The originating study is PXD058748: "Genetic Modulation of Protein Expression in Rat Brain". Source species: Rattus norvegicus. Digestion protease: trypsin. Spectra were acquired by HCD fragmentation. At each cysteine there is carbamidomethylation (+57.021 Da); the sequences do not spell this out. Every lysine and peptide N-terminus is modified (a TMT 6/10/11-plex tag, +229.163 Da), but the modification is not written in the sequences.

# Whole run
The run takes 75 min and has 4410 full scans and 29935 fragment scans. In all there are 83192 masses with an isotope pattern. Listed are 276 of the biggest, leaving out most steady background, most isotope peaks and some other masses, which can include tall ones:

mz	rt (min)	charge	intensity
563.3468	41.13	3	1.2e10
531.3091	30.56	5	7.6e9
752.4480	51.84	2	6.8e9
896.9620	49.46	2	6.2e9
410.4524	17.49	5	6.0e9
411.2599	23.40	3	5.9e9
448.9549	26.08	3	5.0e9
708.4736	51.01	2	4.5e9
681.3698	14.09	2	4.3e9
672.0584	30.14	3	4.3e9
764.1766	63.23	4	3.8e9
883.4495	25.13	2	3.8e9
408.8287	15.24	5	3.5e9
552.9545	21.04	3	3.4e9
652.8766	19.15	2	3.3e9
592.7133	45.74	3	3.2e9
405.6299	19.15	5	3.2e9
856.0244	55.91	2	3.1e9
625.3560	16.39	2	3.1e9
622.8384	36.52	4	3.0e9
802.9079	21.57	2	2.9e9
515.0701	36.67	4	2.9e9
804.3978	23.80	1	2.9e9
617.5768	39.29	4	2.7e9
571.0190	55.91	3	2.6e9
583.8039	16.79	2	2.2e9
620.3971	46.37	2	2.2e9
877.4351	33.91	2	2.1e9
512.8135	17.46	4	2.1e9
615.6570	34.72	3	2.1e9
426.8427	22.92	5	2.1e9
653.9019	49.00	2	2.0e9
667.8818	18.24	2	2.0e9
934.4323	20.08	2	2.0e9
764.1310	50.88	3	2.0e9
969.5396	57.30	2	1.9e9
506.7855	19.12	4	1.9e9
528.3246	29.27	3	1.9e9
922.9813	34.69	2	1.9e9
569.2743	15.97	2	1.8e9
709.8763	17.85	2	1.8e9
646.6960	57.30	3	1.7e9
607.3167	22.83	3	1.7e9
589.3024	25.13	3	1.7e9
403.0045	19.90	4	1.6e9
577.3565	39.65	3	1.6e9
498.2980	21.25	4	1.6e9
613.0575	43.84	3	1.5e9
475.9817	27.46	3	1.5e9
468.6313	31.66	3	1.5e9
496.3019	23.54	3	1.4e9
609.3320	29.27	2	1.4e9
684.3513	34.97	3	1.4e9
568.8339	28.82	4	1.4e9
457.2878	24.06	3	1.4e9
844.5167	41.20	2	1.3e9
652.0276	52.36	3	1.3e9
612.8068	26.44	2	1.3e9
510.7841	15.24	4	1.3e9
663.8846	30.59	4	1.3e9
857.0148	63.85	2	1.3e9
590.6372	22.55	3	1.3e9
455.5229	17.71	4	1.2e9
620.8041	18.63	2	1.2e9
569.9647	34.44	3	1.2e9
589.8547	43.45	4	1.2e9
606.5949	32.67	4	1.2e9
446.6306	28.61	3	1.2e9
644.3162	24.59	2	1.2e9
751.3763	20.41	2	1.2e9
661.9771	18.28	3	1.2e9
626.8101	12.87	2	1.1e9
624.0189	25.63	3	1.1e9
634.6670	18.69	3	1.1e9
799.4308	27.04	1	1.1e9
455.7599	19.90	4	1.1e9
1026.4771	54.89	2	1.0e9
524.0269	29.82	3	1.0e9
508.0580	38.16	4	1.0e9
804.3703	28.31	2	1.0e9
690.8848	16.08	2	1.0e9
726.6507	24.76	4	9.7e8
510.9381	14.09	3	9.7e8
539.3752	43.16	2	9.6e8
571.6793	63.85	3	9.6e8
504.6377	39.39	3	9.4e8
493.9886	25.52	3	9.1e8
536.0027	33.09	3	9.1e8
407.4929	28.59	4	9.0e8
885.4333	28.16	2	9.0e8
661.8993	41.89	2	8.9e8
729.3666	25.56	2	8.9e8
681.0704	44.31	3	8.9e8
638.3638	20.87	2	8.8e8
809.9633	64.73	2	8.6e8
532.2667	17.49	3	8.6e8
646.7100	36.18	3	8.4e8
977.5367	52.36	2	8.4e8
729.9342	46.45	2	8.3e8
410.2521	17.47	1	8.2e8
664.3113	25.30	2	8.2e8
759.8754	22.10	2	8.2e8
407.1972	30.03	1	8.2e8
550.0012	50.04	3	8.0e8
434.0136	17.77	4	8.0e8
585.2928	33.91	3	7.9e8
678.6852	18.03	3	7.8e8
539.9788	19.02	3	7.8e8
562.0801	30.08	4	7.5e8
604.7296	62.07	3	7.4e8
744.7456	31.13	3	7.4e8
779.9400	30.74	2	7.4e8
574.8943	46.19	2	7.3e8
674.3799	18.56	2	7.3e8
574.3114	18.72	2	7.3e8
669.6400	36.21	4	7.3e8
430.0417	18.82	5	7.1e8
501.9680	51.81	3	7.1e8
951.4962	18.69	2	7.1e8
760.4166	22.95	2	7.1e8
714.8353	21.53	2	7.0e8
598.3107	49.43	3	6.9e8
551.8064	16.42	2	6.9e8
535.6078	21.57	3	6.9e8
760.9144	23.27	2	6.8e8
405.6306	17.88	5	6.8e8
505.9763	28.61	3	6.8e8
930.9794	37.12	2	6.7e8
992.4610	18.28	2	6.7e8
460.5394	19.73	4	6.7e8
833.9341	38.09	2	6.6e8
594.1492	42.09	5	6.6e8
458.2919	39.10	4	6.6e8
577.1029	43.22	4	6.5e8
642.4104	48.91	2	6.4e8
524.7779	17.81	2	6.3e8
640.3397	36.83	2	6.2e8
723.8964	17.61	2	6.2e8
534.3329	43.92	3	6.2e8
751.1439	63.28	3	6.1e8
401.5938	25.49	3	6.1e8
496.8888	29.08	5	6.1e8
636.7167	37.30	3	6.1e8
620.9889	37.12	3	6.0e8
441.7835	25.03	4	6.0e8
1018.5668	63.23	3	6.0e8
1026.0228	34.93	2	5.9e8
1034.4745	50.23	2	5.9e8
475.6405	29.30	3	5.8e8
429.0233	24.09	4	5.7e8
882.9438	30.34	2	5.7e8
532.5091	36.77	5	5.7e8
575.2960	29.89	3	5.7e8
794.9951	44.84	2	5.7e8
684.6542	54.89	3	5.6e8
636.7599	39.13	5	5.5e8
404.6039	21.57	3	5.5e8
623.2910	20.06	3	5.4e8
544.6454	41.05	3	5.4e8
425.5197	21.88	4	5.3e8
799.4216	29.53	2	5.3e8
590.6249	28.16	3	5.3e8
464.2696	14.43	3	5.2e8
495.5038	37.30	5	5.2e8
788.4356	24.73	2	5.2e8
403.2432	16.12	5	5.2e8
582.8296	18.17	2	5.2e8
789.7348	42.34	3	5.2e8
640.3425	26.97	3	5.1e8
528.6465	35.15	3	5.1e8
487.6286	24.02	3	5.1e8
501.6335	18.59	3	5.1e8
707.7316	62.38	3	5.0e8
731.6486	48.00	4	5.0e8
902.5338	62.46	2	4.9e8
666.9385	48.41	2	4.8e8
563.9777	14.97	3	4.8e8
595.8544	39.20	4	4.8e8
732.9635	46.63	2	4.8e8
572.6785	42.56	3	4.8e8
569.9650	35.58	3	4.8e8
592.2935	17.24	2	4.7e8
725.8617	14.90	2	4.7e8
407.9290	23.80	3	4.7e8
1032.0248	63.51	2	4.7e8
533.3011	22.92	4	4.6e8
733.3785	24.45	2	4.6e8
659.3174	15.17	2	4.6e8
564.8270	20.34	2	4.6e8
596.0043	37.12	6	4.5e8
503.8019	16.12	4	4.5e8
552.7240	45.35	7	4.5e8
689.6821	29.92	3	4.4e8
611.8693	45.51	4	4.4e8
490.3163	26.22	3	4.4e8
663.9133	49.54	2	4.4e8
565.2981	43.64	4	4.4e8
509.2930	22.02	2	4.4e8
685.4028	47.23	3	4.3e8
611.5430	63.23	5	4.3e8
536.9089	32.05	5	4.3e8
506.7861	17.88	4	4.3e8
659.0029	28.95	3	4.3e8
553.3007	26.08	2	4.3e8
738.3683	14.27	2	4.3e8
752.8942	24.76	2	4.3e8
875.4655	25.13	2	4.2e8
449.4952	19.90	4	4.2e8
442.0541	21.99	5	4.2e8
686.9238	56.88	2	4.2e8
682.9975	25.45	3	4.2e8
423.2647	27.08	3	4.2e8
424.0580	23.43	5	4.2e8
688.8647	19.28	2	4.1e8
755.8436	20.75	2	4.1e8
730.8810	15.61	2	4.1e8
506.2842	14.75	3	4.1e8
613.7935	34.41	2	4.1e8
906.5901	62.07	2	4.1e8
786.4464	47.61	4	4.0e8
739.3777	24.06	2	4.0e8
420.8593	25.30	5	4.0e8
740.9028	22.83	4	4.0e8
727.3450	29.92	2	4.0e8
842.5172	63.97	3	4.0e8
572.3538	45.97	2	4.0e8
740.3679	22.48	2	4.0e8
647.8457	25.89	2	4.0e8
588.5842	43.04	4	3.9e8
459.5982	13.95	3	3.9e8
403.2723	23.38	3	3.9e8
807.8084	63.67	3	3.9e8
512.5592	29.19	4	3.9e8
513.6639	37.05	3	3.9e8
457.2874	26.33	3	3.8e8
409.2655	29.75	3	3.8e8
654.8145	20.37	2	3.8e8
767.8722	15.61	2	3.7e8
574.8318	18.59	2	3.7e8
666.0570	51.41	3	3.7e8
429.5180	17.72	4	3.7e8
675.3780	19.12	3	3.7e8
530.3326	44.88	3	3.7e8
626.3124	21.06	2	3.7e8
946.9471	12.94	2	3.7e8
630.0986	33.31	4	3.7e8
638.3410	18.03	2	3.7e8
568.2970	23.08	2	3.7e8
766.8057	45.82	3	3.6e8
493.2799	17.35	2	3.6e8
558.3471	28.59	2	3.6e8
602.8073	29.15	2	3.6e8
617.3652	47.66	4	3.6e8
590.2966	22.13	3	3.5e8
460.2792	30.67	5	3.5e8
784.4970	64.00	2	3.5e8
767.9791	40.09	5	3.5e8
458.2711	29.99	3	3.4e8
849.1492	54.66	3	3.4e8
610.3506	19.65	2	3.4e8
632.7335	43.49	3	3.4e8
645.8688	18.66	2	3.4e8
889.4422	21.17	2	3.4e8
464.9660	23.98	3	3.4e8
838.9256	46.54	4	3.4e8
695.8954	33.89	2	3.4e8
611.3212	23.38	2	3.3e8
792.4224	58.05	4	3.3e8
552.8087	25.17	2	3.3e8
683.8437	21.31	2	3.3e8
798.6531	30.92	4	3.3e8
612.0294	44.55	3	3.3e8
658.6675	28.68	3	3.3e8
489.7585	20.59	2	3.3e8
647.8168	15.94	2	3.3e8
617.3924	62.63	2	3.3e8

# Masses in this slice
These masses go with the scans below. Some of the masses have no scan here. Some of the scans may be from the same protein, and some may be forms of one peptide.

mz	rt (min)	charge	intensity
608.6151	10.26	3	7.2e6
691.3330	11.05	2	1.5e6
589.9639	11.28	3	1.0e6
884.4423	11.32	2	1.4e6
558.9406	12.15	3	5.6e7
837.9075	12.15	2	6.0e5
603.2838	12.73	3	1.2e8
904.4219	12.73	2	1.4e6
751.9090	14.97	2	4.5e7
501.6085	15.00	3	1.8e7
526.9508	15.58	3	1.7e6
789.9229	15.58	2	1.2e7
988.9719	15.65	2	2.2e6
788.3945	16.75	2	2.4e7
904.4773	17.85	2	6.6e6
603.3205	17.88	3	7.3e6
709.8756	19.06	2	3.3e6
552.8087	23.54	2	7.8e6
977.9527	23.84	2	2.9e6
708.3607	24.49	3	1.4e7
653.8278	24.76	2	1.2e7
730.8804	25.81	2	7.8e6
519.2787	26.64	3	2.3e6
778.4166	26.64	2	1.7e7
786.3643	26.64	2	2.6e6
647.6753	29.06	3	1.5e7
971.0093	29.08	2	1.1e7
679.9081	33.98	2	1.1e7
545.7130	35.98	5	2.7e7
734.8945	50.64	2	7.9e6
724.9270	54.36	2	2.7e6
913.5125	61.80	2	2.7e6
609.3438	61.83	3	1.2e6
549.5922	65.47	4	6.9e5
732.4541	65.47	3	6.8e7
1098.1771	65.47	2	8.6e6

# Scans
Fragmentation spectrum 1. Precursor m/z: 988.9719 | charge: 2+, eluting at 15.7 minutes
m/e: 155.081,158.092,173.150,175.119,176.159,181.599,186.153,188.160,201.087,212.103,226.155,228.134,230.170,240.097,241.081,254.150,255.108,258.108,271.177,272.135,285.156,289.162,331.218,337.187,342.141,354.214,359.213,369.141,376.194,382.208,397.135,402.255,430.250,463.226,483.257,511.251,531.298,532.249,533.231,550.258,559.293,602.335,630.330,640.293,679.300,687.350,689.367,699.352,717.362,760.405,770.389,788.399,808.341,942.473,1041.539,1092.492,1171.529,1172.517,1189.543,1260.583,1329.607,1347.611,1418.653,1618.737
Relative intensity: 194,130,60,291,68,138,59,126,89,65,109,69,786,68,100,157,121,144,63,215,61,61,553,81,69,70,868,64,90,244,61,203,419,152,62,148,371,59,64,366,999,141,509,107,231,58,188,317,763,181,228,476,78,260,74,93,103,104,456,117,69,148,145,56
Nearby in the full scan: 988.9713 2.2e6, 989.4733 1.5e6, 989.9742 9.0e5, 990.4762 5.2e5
Best hit: EAEASAPGVQEESSSNR, very strong
Annotation:
y1	175.119
y2	289.162
y3	376.194
y4	463.226
y5	550.258
y6	679.300
y7	808.341
y10	1092.492
y11	1189.543
y12	1260.583
y13	1347.611
y14	1418.653
y16	1618.737
b1	359.213
b2	430.250
b3	559.293
b4	630.330
b5	717.362
b6	788.399
b8	942.473
b9	1041.539
y1-NH3	158.092
y2-NH3	272.135
y5-H2O	532.249
y5-NH3	533.231
y11-H2O	1171.529
y11-NH3	1172.517
y13-H2O	1329.607
b5-H2O	699.352
b6-H2O	770.389
a1	331.218
a2	402.255
a3	531.298
a4	602.335
a5	689.367
a6	760.405
internal-PG	155.081
internal-AE	201.087
internal-VQ	228.134
internal-QE-H2O	240.097
internal-PGV	254.150
internal-QE	258.108
internal-GVQ	285.156
internal-PGVQ	382.208
internal-PGVQE	511.251
internal-PGVQEE	640.293
cleaved tag	230.170

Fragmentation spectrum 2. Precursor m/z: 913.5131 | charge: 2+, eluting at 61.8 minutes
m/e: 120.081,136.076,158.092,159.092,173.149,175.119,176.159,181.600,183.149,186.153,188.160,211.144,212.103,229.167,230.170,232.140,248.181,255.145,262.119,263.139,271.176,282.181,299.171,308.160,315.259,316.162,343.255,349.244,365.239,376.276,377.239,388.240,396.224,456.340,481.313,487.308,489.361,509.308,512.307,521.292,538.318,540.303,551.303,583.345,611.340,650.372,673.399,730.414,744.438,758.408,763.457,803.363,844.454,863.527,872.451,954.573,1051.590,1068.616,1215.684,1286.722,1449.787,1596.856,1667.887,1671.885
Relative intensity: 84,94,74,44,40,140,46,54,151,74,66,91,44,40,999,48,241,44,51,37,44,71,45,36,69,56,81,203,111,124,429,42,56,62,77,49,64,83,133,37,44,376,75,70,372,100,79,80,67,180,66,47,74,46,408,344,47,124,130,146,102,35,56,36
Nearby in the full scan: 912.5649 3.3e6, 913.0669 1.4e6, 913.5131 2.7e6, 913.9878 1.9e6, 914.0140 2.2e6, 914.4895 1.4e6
Best hit: FYAFNPLAGGLLTGR, very strong
Annotation:
y1	175.119
y2	232.140
y7	673.399
y8	744.438
y10	954.573
y11	1068.616
y12	1215.684
y13	1286.722
y14	1449.787
b1	377.239
b2	540.303
b3	611.340
b4	758.408
b5	872.451
y1-NH3	158.092
y3-NH3	316.162
y11-NH3	1051.590
a1	349.244
a2	512.307
a3	583.345
a4	730.414
a5	844.454
internal-PL-CO	183.149
internal-PL	211.144
internal-NP	212.103
internal-FN	262.119
internal-PLA	282.181
internal-LAGG	299.171
internal-NPLA	396.224
internal-PLAGGL	509.308
imm(F)	120.081
imm(Y)	136.076
cleaved tag	230.170

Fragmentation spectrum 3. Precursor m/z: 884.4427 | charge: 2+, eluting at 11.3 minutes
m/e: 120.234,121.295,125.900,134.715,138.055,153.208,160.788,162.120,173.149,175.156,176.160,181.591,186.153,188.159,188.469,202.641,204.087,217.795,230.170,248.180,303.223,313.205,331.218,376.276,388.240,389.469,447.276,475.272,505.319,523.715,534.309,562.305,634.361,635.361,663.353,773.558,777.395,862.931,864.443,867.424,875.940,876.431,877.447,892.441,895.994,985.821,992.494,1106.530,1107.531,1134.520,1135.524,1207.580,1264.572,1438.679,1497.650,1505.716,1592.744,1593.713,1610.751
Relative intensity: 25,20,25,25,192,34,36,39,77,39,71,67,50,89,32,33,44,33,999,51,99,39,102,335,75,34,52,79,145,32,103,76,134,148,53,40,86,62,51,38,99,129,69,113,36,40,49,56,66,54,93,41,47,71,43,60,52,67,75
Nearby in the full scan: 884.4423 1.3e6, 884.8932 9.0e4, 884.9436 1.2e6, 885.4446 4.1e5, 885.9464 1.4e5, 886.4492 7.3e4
Best hit: TGSSTNNNEEEK, very strong
Annotation:
y1	376.276
y2	505.319
y3	634.361
y5	877.447
b1	331.218
b2	388.240
b3	475.272
b4	562.305
b5	663.353
b6	777.395
b9	1134.520
a1	303.223
a3	447.276
a4	534.309
a5	635.361
a9	1106.530
cleaved tag	230.170
a9 M+1	1107.531

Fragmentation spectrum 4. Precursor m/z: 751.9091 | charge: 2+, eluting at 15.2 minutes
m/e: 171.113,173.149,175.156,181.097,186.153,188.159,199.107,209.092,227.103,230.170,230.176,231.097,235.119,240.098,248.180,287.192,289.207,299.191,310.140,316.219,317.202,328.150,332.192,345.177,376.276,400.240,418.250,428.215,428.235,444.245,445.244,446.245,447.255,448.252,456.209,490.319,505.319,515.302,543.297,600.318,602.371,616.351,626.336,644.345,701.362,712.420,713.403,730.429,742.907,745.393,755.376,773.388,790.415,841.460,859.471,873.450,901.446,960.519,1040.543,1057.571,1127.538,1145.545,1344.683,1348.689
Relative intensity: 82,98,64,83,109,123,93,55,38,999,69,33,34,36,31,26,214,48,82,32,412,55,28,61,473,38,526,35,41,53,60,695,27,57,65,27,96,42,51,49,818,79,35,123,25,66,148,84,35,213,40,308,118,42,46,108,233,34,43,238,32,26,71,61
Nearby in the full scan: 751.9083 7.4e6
Best hit: SEPTEQPEK, very strong
Annotation:
y1	376.276
y2	505.319
y3	602.371
y4	730.429
y5	859.471
y6	960.519
y7	1057.571
b1	317.202
b2	446.245
b3	543.297
b4	644.345
b5	773.388
b6	901.446
b8	1127.538
y4-H2O	712.420
y4-NH3	713.403
y5-H2O	841.460
y7-NH3	1040.543
b2-H2O	428.235
b4-H2O	626.336
b5-H2O	755.376
a1	289.207
a2	418.250
a3	515.302
a4	616.351
a5	745.393
a6	873.450
p-H2O++	742.907
internal-PT-CO	171.113
internal-PT-H2O	181.097
internal-PT	199.107
internal-EP-H2O	209.092
internal-EP	227.103
internal-TE	231.097
internal-EPT-H2O	310.140
internal-EPT	328.150
internal-PTEQ	456.209
cleaved tag	230.170

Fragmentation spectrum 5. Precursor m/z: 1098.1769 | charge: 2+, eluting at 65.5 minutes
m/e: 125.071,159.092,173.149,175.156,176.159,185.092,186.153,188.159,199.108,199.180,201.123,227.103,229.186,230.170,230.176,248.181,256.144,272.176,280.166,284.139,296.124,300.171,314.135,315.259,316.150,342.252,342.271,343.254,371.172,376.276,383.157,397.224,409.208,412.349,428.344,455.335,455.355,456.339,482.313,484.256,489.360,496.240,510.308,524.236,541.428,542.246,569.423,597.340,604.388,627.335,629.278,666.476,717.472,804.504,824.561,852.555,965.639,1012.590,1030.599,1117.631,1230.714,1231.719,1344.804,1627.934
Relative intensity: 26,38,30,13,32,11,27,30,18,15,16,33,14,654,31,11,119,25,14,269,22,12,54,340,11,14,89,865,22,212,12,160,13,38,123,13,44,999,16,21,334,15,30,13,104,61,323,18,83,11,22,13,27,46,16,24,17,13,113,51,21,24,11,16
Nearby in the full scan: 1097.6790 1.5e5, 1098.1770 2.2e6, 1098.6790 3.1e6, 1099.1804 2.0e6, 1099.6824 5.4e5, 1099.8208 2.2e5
Best hit: ILIPWLLSPESLDIK, very strong
Annotation:
y1	376.276
y2	489.360
y3	604.388
y4	717.472
y5	804.504
y7	1030.599
y8	1117.631
y9	1230.714
b1	343.254
b2	456.339
b3	569.423
b4	666.476
b5	852.555
b6	965.639
y7-H2O	1012.590
a1	315.259
a2	428.344
a3	541.428
a5	824.561
internal-SP	185.092
internal-PE-CO	199.108
internal-LS	201.123
internal-PE	227.103
internal-PW-CO	256.144
internal-WL-CO	272.176
internal-PW	284.139
internal-SPE-H2O	296.124
internal-WL	300.171
internal-SPE	314.135
internal-SLD	316.150
internal-IPW	397.224
internal-LIPW	510.308
internal-PESLD	542.246
internal-PWLLS	597.340
imm(W)	159.092
cleaved tag	230.170
y9 M+1	1231.719

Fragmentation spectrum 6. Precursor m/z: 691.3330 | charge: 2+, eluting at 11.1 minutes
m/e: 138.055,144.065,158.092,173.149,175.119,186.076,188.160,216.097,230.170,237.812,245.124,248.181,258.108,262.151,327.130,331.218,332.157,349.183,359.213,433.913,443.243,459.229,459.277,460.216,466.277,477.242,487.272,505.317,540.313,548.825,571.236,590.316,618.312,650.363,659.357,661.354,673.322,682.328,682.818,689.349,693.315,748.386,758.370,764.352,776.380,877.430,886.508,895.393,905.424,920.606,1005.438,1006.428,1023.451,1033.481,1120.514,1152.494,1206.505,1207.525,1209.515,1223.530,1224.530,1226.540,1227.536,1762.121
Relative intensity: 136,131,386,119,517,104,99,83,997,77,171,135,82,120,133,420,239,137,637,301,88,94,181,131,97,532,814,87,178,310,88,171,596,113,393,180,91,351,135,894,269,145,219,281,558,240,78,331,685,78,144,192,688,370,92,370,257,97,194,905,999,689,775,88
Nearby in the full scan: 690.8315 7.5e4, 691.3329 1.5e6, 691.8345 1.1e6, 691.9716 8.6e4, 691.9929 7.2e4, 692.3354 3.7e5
Best hit: EQMASEQSSR, very strong
Annotation:
y1	175.119
y2	262.151
y3	349.183
y4	477.242
y6	693.315
y7	764.352
y8	895.393
y9	1023.451
b1	359.213
b2	487.272
b3	618.312
b4	689.349
b5	776.380
b6	905.424
b7	1033.481
b8	1120.514
y1-NH3	158.092
y2-NH3	245.124
y3-NH3	332.157
y4-H2O	459.229
y4-NH3	460.216
y9-H2O	1005.438
y9-NH3	1006.428
b5-H2O	758.370
a1	331.218
a2	459.277
a3	590.316
a4	661.354
a5	748.386
a6	877.430
p-H2O++	682.328
p-NH3++	682.818
internal-QS	216.097
internal-EQ	258.108
cleaved tag	230.170

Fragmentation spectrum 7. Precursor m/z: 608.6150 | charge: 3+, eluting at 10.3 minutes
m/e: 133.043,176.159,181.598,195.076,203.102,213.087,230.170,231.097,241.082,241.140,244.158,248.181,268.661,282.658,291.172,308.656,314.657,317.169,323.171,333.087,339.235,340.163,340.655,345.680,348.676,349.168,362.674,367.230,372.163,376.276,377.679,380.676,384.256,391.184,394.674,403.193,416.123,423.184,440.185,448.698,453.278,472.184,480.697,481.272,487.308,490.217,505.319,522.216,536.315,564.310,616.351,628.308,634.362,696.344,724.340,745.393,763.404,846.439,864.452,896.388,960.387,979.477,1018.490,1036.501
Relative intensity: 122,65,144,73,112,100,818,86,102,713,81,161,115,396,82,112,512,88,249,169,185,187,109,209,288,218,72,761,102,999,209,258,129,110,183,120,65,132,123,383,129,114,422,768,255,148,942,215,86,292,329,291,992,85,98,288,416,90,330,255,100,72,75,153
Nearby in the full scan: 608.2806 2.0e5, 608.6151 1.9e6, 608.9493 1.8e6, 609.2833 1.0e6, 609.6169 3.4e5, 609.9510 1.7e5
Best hit: HNM[+15.9949]CGDTEEEK, very strong
Annotation:
y1	376.276
y2	505.319
y3	634.362
y4	763.404
y5	864.452
y6	979.477
y7	1036.501
b1	367.230
b2	481.272
b2++	241.140
b3	628.308
b3++	314.657
b4++	394.674
b5++	423.184
b6	960.387
b6++	480.697
y2-H2O	487.308
y2-H2O++	244.158
y3-H2O	616.351
y4-H2O	745.393
y5-H2O	846.439
y7-H2O	1018.490
b3-CH4SO	564.310
b4-CH4SO	724.340
b6-CH4SO	896.388
b6-NH3++	472.184
b7-H2O++	522.216
a1	339.235
a2	453.278
internal-TE-CO	203.102
internal-TE-H2O	213.087
internal-TE	231.097
internal-CGD	333.087
imm(C(cam))	133.043
cleaved tag	230.170

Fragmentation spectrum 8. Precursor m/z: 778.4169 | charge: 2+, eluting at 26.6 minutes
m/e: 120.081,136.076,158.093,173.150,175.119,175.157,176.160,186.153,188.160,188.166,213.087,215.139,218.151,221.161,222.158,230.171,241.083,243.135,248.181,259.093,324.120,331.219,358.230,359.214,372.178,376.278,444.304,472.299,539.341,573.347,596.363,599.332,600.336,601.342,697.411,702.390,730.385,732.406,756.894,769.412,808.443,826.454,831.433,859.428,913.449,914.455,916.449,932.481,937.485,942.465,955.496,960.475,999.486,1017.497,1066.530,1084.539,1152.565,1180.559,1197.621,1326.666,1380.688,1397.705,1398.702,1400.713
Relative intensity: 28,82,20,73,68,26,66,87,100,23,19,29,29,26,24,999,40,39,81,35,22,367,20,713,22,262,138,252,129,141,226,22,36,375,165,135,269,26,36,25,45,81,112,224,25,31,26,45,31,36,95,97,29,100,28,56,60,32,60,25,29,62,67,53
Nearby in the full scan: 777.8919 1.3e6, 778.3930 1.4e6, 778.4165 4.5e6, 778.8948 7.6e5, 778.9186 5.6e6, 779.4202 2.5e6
Best hit: ELEEETGYK, very strong
Annotation:
y1	376.278
y2	539.341
y3	596.363
y4	697.411
y5	826.454
y6	955.496
y7	1084.539
y8	1197.621
b1	359.214
b2	472.299
b3	601.342
b4	730.385
b5	859.428
b6	960.475
b7	1017.497
b8	1180.559
y5-H2O	808.443
y6-H2O	937.485
y7-H2O	1066.530
b6-H2O	942.465
b7-H2O	999.486
a1	331.219
a2	444.304
a3	573.347
a4	702.390
a5	831.433
a6	932.481
a8	1152.565
p-H2O++	769.412
internal-LE-CO	215.139
internal-EE-H2O	241.083
internal-LE	243.135
internal-EE	259.093
internal-LEE	372.178
imm(Y)	136.076
cleaved tag	230.171

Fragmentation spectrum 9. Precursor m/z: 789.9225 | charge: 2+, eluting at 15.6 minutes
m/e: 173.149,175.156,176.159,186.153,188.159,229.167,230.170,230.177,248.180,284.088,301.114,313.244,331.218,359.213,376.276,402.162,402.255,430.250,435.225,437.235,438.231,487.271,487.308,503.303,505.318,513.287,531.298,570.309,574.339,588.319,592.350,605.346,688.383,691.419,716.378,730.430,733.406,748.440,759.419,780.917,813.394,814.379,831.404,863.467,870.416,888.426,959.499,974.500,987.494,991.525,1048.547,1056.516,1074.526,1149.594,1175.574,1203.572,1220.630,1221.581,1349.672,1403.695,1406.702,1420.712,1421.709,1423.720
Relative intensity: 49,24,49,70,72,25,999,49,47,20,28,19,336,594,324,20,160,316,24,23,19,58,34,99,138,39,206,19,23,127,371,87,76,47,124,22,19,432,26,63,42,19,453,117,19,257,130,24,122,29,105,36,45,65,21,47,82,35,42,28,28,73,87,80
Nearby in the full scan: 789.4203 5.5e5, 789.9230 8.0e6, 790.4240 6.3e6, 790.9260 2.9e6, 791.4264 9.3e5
Best hit: EATGQDGVSEK, very strong
Annotation:
y1	376.276
y2	505.318
y3	592.350
y4	691.419
y5	748.440
y6	863.467
y7	991.525
y8	1048.547
y9	1149.594
y10	1220.630
b1	359.213
b2	430.250
b3	531.298
b4	588.319
b5	716.378
b6	831.404
b7	888.426
b8	987.494
b9	1074.526
b10	1203.572
y2-H2O	487.308
y3-H2O	574.339
y5-H2O	730.430
y7-NH3	974.500
b3-H2O	513.287
b4-H2O	570.309
b6-H2O	813.394
b6-NH3	814.379
b7-H2O	870.416
b9-H2O	1056.516
a1	331.218
a2	402.255
a3	503.303
a5	688.383
a8	959.499
a10	1175.574
p-H2O++	780.917
internal-GQD	301.114
internal-TGQD	402.162
cleaved tag	230.170

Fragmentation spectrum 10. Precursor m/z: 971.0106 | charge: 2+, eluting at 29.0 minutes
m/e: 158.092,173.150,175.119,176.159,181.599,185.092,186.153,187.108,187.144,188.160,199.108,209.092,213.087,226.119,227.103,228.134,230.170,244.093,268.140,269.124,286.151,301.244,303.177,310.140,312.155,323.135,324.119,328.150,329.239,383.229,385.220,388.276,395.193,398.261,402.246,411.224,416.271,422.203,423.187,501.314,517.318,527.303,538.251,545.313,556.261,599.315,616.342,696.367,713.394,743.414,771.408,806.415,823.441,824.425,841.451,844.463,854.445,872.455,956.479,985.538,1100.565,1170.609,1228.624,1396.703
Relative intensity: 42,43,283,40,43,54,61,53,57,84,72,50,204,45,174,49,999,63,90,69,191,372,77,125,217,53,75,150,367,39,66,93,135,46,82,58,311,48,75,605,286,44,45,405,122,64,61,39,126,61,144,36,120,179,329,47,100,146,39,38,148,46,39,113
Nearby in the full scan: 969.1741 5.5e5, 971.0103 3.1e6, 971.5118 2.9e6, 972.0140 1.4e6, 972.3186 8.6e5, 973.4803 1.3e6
Best hit: VSEPETIDQPDVVQR, very strong
Annotation:
y1	175.119
y2	303.177
y3	402.246
y4	501.314
y5	616.342
y6	713.394
y7	841.451
y8	956.479
y10	1170.609
y12	1396.703
b1	329.239
b2	416.271
b3	545.313
b5	771.408
b6	872.455
b7	985.538
b8	1100.565
b9	1228.624
y1-NH3	158.092
y2-NH3	286.151
y3-NH3	385.220
y5-NH3	599.315
y6-NH3	696.367
y7-H2O	823.441
y7-NH3	824.425
b2-H2O	398.261
b3-H2O	527.303
b6-H2O	854.445
a1	301.244
a2	388.276
a3	517.318
a5	743.414
a6	844.463
internal-PD-CO	185.092
internal-EP-CO	199.108
internal-EP-H2O	209.092
internal-PD	213.087
internal-QP	226.119
internal-EP	227.103
internal-VQ	228.134
internal-DQ	244.093
internal-PET-H2O	310.140
internal-PDV	312.155
internal-PET	328.150
internal-PDVV	411.224
internal-PETID	556.261
cleaved tag	230.170

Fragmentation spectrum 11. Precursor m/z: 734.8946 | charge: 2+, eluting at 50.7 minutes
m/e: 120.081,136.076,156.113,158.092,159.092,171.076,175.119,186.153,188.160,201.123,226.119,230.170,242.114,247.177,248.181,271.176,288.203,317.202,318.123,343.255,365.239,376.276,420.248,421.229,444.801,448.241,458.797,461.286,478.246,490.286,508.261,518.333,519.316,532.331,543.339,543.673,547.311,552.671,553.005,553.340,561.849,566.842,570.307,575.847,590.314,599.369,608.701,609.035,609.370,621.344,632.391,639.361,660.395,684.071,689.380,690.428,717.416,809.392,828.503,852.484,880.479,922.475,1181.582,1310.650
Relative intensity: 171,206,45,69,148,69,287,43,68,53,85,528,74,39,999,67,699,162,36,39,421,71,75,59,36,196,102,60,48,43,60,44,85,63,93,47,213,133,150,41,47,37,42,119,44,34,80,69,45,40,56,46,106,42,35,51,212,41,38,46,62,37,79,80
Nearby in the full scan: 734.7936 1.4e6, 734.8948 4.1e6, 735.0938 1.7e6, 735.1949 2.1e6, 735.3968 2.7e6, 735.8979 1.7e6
Best hit: SMVLGYWDIR, very strong
Annotation:
y1	175.119
y2	288.203
y6	809.392
y7	922.475
b1	317.202
b2	448.241
b3	547.311
b4	660.395
b5	717.416
b6	880.479
b8	1181.582
y1-NH3	158.092
y2-NH3	271.176
a2	420.248
a3	519.316
a6	852.484
imm(Y)	136.076
imm(W)	159.092
cleaved tag	230.170

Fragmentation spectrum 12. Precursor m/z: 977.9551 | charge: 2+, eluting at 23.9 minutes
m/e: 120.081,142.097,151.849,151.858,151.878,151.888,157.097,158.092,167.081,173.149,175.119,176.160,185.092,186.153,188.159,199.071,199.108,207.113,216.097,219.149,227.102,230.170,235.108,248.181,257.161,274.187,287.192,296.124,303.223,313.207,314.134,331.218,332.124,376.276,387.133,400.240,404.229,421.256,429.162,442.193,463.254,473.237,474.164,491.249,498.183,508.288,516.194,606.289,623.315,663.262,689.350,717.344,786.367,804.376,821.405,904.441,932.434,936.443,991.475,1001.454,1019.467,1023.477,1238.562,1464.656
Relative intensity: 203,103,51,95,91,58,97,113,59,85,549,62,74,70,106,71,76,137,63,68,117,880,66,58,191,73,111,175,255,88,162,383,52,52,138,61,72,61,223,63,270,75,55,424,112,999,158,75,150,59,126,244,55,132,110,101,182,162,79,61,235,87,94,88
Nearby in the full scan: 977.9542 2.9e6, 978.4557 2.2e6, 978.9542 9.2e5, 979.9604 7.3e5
Best hit: TCPESQSPSEDSFVR, very strong
Annotation:
y1	175.119
y2	274.187
y3	421.256
y4	508.288
y5	623.315
y8	936.443
y9	1023.477
y11	1238.562
y13	1464.656
b1	331.218
b2	491.249
b4	717.344
b5	804.376
b6	932.434
b7	1019.467
y1-NH3	158.092
y2-NH3	257.161
y3-NH3	404.229
y5-NH3	606.289
b2-H2O	473.237
b5-H2O	786.367
b7-H2O	1001.454
a1	303.223
a2	463.254
a4	689.350
a6	904.441
a7	991.475
internal-SP-CO	157.097
internal-SP-H2O	167.081
internal-SP	185.092
internal-PE-CO	199.108
internal-SF-CO	207.113
internal-SQ	216.097
internal-PE	227.102
internal-SF	235.108
internal-PES-H2O	296.124
internal-PES	314.134
internal-CPE	387.133
internal-PSED	429.162
internal-PESQ	442.193
internal-CPES	474.164
internal-PSEDS	516.194
internal-PSEDSF	663.262
imm(F)	120.081
cleaved tag	230.170

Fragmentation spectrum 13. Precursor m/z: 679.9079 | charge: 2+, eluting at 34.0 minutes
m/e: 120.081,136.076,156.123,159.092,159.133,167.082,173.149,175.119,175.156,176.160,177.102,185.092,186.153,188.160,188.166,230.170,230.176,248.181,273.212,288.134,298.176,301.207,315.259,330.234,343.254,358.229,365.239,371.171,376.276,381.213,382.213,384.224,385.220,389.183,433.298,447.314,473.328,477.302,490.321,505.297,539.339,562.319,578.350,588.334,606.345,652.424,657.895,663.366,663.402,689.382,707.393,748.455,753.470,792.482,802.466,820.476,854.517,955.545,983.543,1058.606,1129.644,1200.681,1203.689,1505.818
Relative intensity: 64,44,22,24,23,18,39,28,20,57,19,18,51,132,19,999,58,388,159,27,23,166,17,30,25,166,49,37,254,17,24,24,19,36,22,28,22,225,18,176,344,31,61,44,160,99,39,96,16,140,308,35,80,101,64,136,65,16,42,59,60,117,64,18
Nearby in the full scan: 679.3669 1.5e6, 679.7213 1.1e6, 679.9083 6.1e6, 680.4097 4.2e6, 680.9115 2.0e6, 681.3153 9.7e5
Best hit: AGFTTIYK, very strong
Annotation:
y1	376.276
y2	539.339
y3	652.424
y4	753.470
y5	854.517
y7	1058.606
b1	301.207
b2	358.229
b3	505.297
b4	606.345
b5	707.393
b6	820.476
b7	983.543
b4-H2O	588.334
b5-H2O	689.382
b6-H2O	802.466
a1	273.212
a2	330.234
a3	477.302
a4	578.350
a6	792.482
a7	955.545
imm(F)	120.081
imm(Y)	136.076
cleaved tag	230.170

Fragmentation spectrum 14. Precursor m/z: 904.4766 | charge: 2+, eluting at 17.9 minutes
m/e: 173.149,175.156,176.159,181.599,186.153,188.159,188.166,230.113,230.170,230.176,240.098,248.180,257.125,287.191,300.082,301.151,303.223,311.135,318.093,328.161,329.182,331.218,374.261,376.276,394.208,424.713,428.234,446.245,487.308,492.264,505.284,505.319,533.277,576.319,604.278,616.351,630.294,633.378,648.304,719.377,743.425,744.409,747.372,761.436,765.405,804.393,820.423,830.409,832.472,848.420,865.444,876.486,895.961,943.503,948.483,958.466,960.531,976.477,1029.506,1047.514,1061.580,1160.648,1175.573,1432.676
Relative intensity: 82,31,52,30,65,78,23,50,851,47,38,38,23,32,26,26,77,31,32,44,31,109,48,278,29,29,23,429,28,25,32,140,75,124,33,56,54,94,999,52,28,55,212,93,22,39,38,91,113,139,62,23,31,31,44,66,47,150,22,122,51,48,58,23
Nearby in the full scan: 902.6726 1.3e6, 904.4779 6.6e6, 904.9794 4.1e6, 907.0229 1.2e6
Best hit: TDSDVTQAQQEK, very strong
Annotation:
y1	376.276
y2	505.319
y3	633.378
y4	761.436
y5	832.472
y6	960.531
y7	1061.580
y8	1160.648
b1	331.218
b2	446.245
b3	533.277
b4	648.304
b5	747.372
b6	848.420
b7	976.477
b8	1047.514
b9	1175.573
b11	1432.676
y2-H2O	487.308
y3-NH3	616.351
y4-H2O	743.425
y4-NH3	744.409
y6-NH3	943.503
b2-H2O	428.234
b4-H2O	630.294
b6-H2O	830.409
b7-H2O	958.466
b8-H2O	1029.506
a1	303.223
a3	505.284
a5	719.377
a6	820.423
a7	948.483
p-NH3++	895.961
internal-TQ	230.113
internal-QQ	257.125
internal-DSD-H2O	300.082
internal-TQA	301.151
internal-DSD	318.093
internal-QAQ	328.161
internal-VTQ	329.182
cleaved tag	230.170

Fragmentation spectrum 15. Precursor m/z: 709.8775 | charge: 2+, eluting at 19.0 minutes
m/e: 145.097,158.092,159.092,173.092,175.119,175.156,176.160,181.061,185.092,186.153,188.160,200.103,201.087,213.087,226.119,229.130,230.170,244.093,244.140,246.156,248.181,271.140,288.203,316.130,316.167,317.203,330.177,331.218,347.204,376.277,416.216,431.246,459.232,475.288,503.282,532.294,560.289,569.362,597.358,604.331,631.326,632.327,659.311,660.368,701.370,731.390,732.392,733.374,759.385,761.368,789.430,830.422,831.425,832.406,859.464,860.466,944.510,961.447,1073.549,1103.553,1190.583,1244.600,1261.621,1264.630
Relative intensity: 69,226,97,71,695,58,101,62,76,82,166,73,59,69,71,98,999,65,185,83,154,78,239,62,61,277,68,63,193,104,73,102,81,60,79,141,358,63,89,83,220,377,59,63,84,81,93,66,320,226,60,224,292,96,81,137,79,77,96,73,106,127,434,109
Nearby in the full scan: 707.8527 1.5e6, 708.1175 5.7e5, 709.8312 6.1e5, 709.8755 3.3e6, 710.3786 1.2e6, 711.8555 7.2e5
Best hit: SNEAQAIETAR, very strong
Annotation:
y1	175.119
y2	246.156
y3	347.204
y6	660.368
y8	859.464
b1	317.203
b2	431.246
b3	560.289
b4	631.326
b5	759.385
b6	830.422
y1-NH3	158.092
y2-NH3	229.130
y3-NH3	330.177
a3	532.294
a5	731.390
internal-AQA	271.140
cleaved tag	230.170

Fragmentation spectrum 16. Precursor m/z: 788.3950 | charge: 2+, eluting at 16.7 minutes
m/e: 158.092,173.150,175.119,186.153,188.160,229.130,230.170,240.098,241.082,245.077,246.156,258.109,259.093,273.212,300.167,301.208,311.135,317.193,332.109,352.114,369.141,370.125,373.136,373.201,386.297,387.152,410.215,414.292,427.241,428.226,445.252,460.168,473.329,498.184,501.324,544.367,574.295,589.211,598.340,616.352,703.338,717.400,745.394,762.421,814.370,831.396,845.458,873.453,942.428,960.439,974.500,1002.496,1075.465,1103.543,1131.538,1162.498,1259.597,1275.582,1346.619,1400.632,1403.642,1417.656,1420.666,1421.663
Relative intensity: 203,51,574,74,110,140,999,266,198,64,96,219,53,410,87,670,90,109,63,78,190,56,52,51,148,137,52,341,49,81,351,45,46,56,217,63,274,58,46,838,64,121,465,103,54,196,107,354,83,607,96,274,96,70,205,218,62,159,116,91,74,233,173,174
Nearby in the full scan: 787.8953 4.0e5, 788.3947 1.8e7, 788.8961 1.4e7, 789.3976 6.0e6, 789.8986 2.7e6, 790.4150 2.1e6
Best hit: ALSDEQEEQAAR, very strong
Annotation:
y1	175.119
y2	246.156
y3	317.193
y4	445.252
y5	574.295
y6	703.338
y7	831.396
y8	960.439
y9	1075.465
y10	1162.498
y11	1275.582
b1	301.208
b2	414.292
b3	501.324
b4	616.352
b5	745.394
b6	873.453
b7	1002.496
b8	1131.538
b9	1259.597
y1-NH3	158.092
y2-NH3	229.130
y3-NH3	300.167
y4-H2O	427.241
y4-NH3	428.226
y7-NH3	814.370
y8-H2O	942.428
b4-H2O	598.340
a1	273.212
a2	386.297
a3	473.329
a5	717.400
a6	845.458
a7	974.500
a8	1103.543
internal-EQ-H2O	240.098
internal-EE-H2O	241.082
internal-DE	245.077
internal-EQ	258.109
internal-EE	259.093
internal-SDE	332.109
internal-EQE-H2O	369.141
internal-DEQ	373.136
internal-EQE	387.152
internal-SDEQ	460.168
cleaved tag	230.170

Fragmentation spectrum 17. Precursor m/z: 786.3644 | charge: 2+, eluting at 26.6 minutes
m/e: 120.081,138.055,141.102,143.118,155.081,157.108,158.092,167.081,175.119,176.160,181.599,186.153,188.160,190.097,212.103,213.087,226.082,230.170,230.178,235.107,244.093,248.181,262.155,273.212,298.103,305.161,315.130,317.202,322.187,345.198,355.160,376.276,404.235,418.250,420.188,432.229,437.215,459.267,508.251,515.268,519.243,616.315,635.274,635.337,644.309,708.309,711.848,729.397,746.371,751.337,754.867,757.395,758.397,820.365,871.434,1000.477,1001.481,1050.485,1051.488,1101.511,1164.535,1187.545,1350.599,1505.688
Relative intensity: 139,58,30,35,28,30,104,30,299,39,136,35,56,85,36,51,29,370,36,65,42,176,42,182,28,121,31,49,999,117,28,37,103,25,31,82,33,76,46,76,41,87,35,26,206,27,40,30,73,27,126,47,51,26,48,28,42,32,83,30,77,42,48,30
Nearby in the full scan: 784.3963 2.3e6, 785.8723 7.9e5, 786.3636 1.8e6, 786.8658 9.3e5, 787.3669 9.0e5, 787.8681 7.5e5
Best hit: DSM[+15.9949]EINEADFR, very strong
Annotation:
y1	175.119
y2	322.187
y3	437.215
y4	508.251
y6	751.337
b1	345.198
b2	432.229
b4	708.309
y1-H2O	157.108
y1-NH3	158.092
y2-NH3	305.161
y3-NH3	420.188
b3-CH4SO	515.268
b4-CH4SO	644.309
b5-CH4SO	757.395
b6-CH4SO	871.434
b7-CH4SO	1000.477
a1	317.202
a2	404.235
internal-NE-H2O	226.082
internal-NE	244.093
internal-NEA	315.130
imm(F)	120.081
cleaved tag	230.170

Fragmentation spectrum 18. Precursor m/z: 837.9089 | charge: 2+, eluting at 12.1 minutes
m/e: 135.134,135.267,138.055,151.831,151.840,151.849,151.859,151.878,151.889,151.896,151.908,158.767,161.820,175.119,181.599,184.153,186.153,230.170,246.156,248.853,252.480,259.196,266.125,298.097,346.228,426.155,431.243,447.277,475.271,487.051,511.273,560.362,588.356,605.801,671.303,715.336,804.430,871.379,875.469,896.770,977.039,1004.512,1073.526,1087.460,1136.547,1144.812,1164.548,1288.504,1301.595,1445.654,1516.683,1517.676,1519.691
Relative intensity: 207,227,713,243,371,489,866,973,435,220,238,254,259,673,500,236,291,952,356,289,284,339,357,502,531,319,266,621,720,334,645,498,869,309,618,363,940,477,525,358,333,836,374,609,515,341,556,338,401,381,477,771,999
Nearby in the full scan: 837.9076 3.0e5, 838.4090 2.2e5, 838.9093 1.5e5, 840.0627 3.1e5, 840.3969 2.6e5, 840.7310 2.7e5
Best hit: GSTISEAECHQAR, very strong
Annotation:
y1	175.119
y2	246.156
y4	511.273
y5	671.303
y7	871.379
y9	1087.460
b3	475.271
b4	588.356
b6	804.430
b7	875.469
b8	1004.512
b9	1164.548
b10	1301.595
b11++	715.336
a1	259.196
a2	346.228
a3	447.277
a4	560.362
a9	1136.547
internal-CHQ	426.155
cleaved tag	230.170

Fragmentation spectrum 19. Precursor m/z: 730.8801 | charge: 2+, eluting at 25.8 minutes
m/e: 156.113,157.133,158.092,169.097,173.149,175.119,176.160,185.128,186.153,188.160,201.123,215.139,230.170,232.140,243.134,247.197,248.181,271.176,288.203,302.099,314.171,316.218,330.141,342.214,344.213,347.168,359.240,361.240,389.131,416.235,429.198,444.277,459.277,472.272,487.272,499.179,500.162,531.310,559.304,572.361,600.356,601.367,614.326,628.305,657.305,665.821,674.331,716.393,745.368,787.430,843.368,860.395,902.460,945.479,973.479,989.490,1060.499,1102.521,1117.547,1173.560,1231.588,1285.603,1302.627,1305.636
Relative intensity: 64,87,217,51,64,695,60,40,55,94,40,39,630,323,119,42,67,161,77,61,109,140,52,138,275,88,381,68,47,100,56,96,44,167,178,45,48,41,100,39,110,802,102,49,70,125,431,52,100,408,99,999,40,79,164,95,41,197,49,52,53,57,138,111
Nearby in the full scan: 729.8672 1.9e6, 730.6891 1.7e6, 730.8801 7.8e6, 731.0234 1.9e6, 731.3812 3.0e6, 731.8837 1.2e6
Best hit: NQSDADLEALR, very strong
Annotation:
y1	175.119
y2	288.203
y3	359.240
y5	601.367
y6	716.393
y7	787.430
y8	902.460
y9	989.490
y10	1117.547
b1	344.213
b2	472.272
b3	559.304
b4	674.331
b5	745.368
b6	860.395
b7	973.479
b8	1102.521
b9	1173.560
y1-NH3	158.092
y2-NH3	271.176
y3-NH3	342.214
b4-NH3	657.305
b6-NH3	843.368
a1	316.218
a2	444.277
a3	531.310
a7	945.479
internal-AL-CO	157.133
internal-AL	185.128
internal-LE-CO	215.139
internal-LE	243.134
internal-DAD	302.099
internal-LEA	314.171
internal-SDAD	389.131
internal-ADLE	429.198
cleaved tag	230.170

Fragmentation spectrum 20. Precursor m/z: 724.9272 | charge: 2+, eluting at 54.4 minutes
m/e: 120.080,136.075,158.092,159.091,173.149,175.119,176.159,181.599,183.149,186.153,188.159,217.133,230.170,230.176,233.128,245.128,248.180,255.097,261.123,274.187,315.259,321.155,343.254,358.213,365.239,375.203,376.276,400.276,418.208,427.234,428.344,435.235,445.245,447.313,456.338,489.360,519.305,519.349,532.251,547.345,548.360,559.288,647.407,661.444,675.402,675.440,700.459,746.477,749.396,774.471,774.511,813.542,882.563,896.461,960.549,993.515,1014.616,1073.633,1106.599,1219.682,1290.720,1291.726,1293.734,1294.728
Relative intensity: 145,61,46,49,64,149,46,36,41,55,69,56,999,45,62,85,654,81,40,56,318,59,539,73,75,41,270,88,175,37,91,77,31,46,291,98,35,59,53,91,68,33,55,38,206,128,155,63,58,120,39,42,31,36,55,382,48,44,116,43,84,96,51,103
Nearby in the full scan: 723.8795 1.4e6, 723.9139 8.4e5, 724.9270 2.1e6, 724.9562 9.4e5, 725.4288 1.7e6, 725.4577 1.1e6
Best hit: LLPFLSNPYR, very strong
Annotation:
y1	175.119
y3	435.235
y6	749.396
y6++	375.203
y7	896.461
y8	993.515
y9	1106.599
b1	343.254
b2	456.338
b4	700.459
b5	813.542
b7	1014.616
y1-NH3	158.092
y2-NH3	321.155
y3-NH3	418.208
y4-NH3	532.251
b6-H2O	882.563
a1	315.259
a2	428.344
internal-LPF	358.213
internal-PFLS	445.245
internal-PFLSN	559.288
imm(F)	120.080
imm(Y)	136.075
cleaved tag	230.170
Further peaks fit a co-eluting peptide: LGFQVWLK (2+, m/z 724.96): y1 376.276, b2 400.276, y2 489.360, b3 547.345, b4 675.402, y3 675.440, b5 774.471, y4 774.511, b6 960.549, b7 1073.633

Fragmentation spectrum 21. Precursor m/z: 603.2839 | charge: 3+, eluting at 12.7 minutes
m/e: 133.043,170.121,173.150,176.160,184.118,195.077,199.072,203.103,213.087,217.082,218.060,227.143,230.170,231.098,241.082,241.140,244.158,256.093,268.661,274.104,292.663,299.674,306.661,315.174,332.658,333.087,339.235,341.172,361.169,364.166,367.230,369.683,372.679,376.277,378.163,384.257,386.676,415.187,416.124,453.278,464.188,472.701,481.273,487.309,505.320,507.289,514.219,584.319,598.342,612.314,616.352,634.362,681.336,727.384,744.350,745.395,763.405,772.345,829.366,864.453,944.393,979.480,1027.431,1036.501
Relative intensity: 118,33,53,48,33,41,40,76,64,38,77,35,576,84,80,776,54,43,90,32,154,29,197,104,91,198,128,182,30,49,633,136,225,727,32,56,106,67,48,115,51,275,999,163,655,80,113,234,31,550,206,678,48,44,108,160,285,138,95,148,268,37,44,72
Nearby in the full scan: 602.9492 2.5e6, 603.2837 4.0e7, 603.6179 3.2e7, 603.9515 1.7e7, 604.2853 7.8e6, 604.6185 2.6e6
Relative to scan 7, the neutral mass is about 15.99 Da lighter. Shared peaks include that scan's b2++, y1, y2, y3, y4, y5, y6 and y7. Shifted by that mass, divided by the ion's charge: scan 7's b3 to 612.314, b3++ to 306.661, b4++ to 386.676, b5++ to 415.187, b6 to 944.393.
Best hit: HNMCGDTEEEK, very strong
Annotation:
y1	376.277
y2	505.320
y3	634.362
y4	763.405
y5	864.453
y6	979.480
y7	1036.501
b1	367.230
b1++	184.118
b2	481.273
b2++	241.140
b3	612.314
b3++	306.661
b4	772.345
b4++	386.676
b5	829.366
b5++	415.187
b6	944.393
b6++	472.701
y2-H2O	487.309
y2-H2O++	244.158
y3-H2O	616.352
y4-H2O	745.395
b4-NH3++	378.163
b6-NH3++	464.188
b7-H2O	1027.431
b7-H2O++	514.219
a1	339.235
a2	453.278
a3	584.319
a4	744.350
internal-DT-H2O	199.072
internal-TE-CO	203.103
internal-TE-H2O	213.087
internal-DT	217.082
internal-CG	218.060
internal-TE	231.098
internal-GDT-H2O	256.093
internal-GDT	274.104
internal-CGD	333.087
imm(C(cam))	133.043
cleaved tag	230.170

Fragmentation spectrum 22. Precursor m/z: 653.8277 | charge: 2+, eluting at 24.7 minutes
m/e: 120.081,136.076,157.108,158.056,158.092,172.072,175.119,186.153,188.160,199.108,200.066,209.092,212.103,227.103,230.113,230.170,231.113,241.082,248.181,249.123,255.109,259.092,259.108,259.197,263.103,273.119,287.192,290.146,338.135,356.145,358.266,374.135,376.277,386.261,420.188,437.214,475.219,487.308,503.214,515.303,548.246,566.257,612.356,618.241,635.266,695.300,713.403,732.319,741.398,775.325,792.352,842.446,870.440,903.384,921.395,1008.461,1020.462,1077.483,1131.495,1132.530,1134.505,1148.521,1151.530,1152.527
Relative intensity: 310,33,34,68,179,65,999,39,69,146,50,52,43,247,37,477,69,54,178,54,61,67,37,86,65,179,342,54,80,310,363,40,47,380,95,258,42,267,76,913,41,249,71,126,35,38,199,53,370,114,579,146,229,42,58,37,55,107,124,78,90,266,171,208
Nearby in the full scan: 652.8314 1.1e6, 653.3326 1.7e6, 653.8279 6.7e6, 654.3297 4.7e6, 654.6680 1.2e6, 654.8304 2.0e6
Best hit: GVEPEEFDR, very strong
Annotation:
y1	175.119
y2	290.146
y3	437.214
y4	566.257
y5	695.300
y6	792.352
y7	921.395
y8	1020.462
b1	287.192
b2	386.261
b3	515.303
b4	612.356
b5	741.398
b6	870.440
b8	1132.530
y1-H2O	157.108
y1-NH3	158.092
y2-NH3	273.119
y3-NH3	420.188
y4-H2O	548.246
y6-NH3	775.325
y7-H2O	903.384
a1	259.197
a2	358.266
a3	487.308
a5	713.403
a6	842.446
internal-EP-CO	199.108
internal-EP-H2O	209.092
internal-EP	227.103
internal-EE-H2O	241.082
internal-EE	259.092
internal-FD	263.103
internal-EPE-H2O	338.135
internal-EPE	356.145
internal-PEEF	503.214
internal-PEEFD	618.241
imm(F)	120.081
cleaved tag	230.170

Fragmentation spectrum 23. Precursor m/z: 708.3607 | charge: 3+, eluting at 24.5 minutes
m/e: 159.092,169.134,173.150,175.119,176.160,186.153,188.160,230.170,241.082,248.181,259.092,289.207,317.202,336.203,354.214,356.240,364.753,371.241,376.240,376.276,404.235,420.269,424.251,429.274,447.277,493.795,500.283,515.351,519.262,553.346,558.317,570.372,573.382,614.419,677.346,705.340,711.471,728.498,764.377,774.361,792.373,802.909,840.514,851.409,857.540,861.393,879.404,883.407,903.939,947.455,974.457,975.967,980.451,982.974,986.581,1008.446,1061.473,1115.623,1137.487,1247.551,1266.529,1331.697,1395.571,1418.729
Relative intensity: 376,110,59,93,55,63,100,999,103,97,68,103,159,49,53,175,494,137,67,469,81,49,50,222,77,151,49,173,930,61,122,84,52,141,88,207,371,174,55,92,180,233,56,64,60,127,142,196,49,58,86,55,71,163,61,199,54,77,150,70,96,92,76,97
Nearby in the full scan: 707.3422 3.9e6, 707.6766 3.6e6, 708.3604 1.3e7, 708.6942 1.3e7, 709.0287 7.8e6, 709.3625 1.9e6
Best hit: SSDWSSEEEEPVRK, very strong
Annotation:
y1	376.276
y4	728.498
y4++	364.753
y5	857.540
y5++	429.274
y6	986.581
y6++	493.795
y7	1115.623
y7++	558.317
y9	1331.697
y10	1418.729
y11++	802.909
y13++	903.939
b1	317.202
b2	404.235
b3	519.262
b4	705.340
b5	792.373
b6	879.404
b7	1008.446
b8	1137.487
b9	1266.529
b10	1395.571
y2-NH3	515.351
y3-NH3	614.419
y4-NH3	711.471
y4-NH3++	356.240
y5-NH3	840.514
y5-H2O++	420.269
b5-H2O	774.361
b6-H2O	861.393
a1	289.207
a2	376.240
a4	677.346
a5	764.377
a6	851.409
a7	980.451
internal-EE-H2O	241.082
internal-EE	259.092
imm(W)	159.092
cleaved tag	230.170

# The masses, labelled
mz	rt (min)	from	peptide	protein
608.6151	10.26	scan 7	HNM[+15.9949]CGDTEEEK	Gstm5
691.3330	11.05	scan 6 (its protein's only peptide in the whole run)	EQMASEQSSR	Sccpdh (rests on one peptide)
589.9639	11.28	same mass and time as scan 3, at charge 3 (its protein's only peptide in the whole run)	TGSSTNNNEEEK	Gabbr1 (rests on one peptide)
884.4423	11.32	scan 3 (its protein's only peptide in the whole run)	TGSSTNNNEEEK	Gabbr1 (rests on one peptide)
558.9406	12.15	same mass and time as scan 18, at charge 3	GSTISEAECHQAR	Phf24
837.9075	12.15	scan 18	GSTISEAECHQAR	Phf24
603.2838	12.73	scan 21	HNMCGDTEEEK	Gstm5
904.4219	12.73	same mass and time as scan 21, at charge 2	HNMCGDTEEEK	Gstm5
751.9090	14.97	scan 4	SEPTEQPEK	Atl1
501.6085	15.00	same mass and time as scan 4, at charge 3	SEPTEQPEK	Atl1
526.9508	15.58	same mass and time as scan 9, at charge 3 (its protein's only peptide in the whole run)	EATGQDGVSEK	Chn3 (rests on one peptide)
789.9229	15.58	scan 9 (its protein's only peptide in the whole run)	EATGQDGVSEK	Chn3 (rests on one peptide)
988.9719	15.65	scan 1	EAEASAPGVQEESSSNR	Phf24
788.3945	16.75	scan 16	ALSDEQEEQAAR	Phf24
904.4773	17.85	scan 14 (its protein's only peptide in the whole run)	TDSDVTQAQQEK	Angel2 (rests on one peptide)
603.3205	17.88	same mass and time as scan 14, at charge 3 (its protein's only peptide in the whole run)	TDSDVTQAQQEK	Angel2 (rests on one peptide)
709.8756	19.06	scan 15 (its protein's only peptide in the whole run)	SNEAQAIETAR	Ube2n (rests on one peptide)
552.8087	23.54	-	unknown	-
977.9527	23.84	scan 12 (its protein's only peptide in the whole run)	TCPESQSPSEDSFVR	Slco3a1 (rests on one peptide)
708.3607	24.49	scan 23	SSDWSSEEEEPVRK	Atl1
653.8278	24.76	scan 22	GVEPEEFDR	Phf24
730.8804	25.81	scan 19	NQSDADLEALR	Tp53bp2
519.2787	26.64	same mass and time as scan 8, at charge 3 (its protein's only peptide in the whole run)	ELEEETGYK	Nudt5 (rests on one peptide)
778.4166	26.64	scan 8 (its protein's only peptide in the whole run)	ELEEETGYK	Nudt5 (rests on one peptide)
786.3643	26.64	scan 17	DSM[+15.9949]EINEADFR	Arfgef3
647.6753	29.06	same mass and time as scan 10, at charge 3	VSEPETIDQPDVVQR	Arfgef3
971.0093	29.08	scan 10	VSEPETIDQPDVVQR	Arfgef3
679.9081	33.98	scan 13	AGFTTIYK	Lgi1
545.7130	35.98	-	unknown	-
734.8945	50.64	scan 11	SMVLGYWDIR	Gstm5
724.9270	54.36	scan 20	LLPFLSNPYR	Tp53bp2
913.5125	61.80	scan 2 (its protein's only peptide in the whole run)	FYAFNPLAGGLLTGR	Akr7a3 (rests on one peptide)
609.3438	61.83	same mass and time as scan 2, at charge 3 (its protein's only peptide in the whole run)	FYAFNPLAGGLLTGR	Akr7a3 (rests on one peptide)
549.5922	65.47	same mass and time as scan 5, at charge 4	ILIPWLLSPESLDIK	Atl1
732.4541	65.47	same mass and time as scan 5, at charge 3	ILIPWLLSPESLDIK	Atl1
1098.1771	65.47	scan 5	ILIPWLLSPESLDIK	Atl1

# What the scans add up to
- Scans 1, 16, 18 and 22: 4 peptides of PHD finger protein 24 (Phf24, A0A8I6GMB9). These scans cover residues 60-76, 87-95, 239-250 and 308-320 of its 400 residues.
- Scans 4, 5 and 23: 3 peptides of Atlastin-1 (Atl1, Q6PST4). These scans cover residues 18-31, 299-313 and 547-555 of its 558 residues.
- Scans 7, 11 and 21: 2 peptides of Glutathione S-transferase Mu 5 (Gstm5, Q9Z1B2). These scans cover residues 6-15 and 88-98 of its 225 residues.
- Scans 10 and 17: 2 peptides of ARFGEF family member 3 (Arfgef3, A0A8I5ZMK5). These scans cover residues 470-480 and 547-561 of its 2171 residues.
- Scans 19 and 20: 2 peptides of Tumor protein p53 binding protein, 2 (Tp53bp2, A0A8I6AMB5). These scans cover residues 704-724 of its 1146 residues.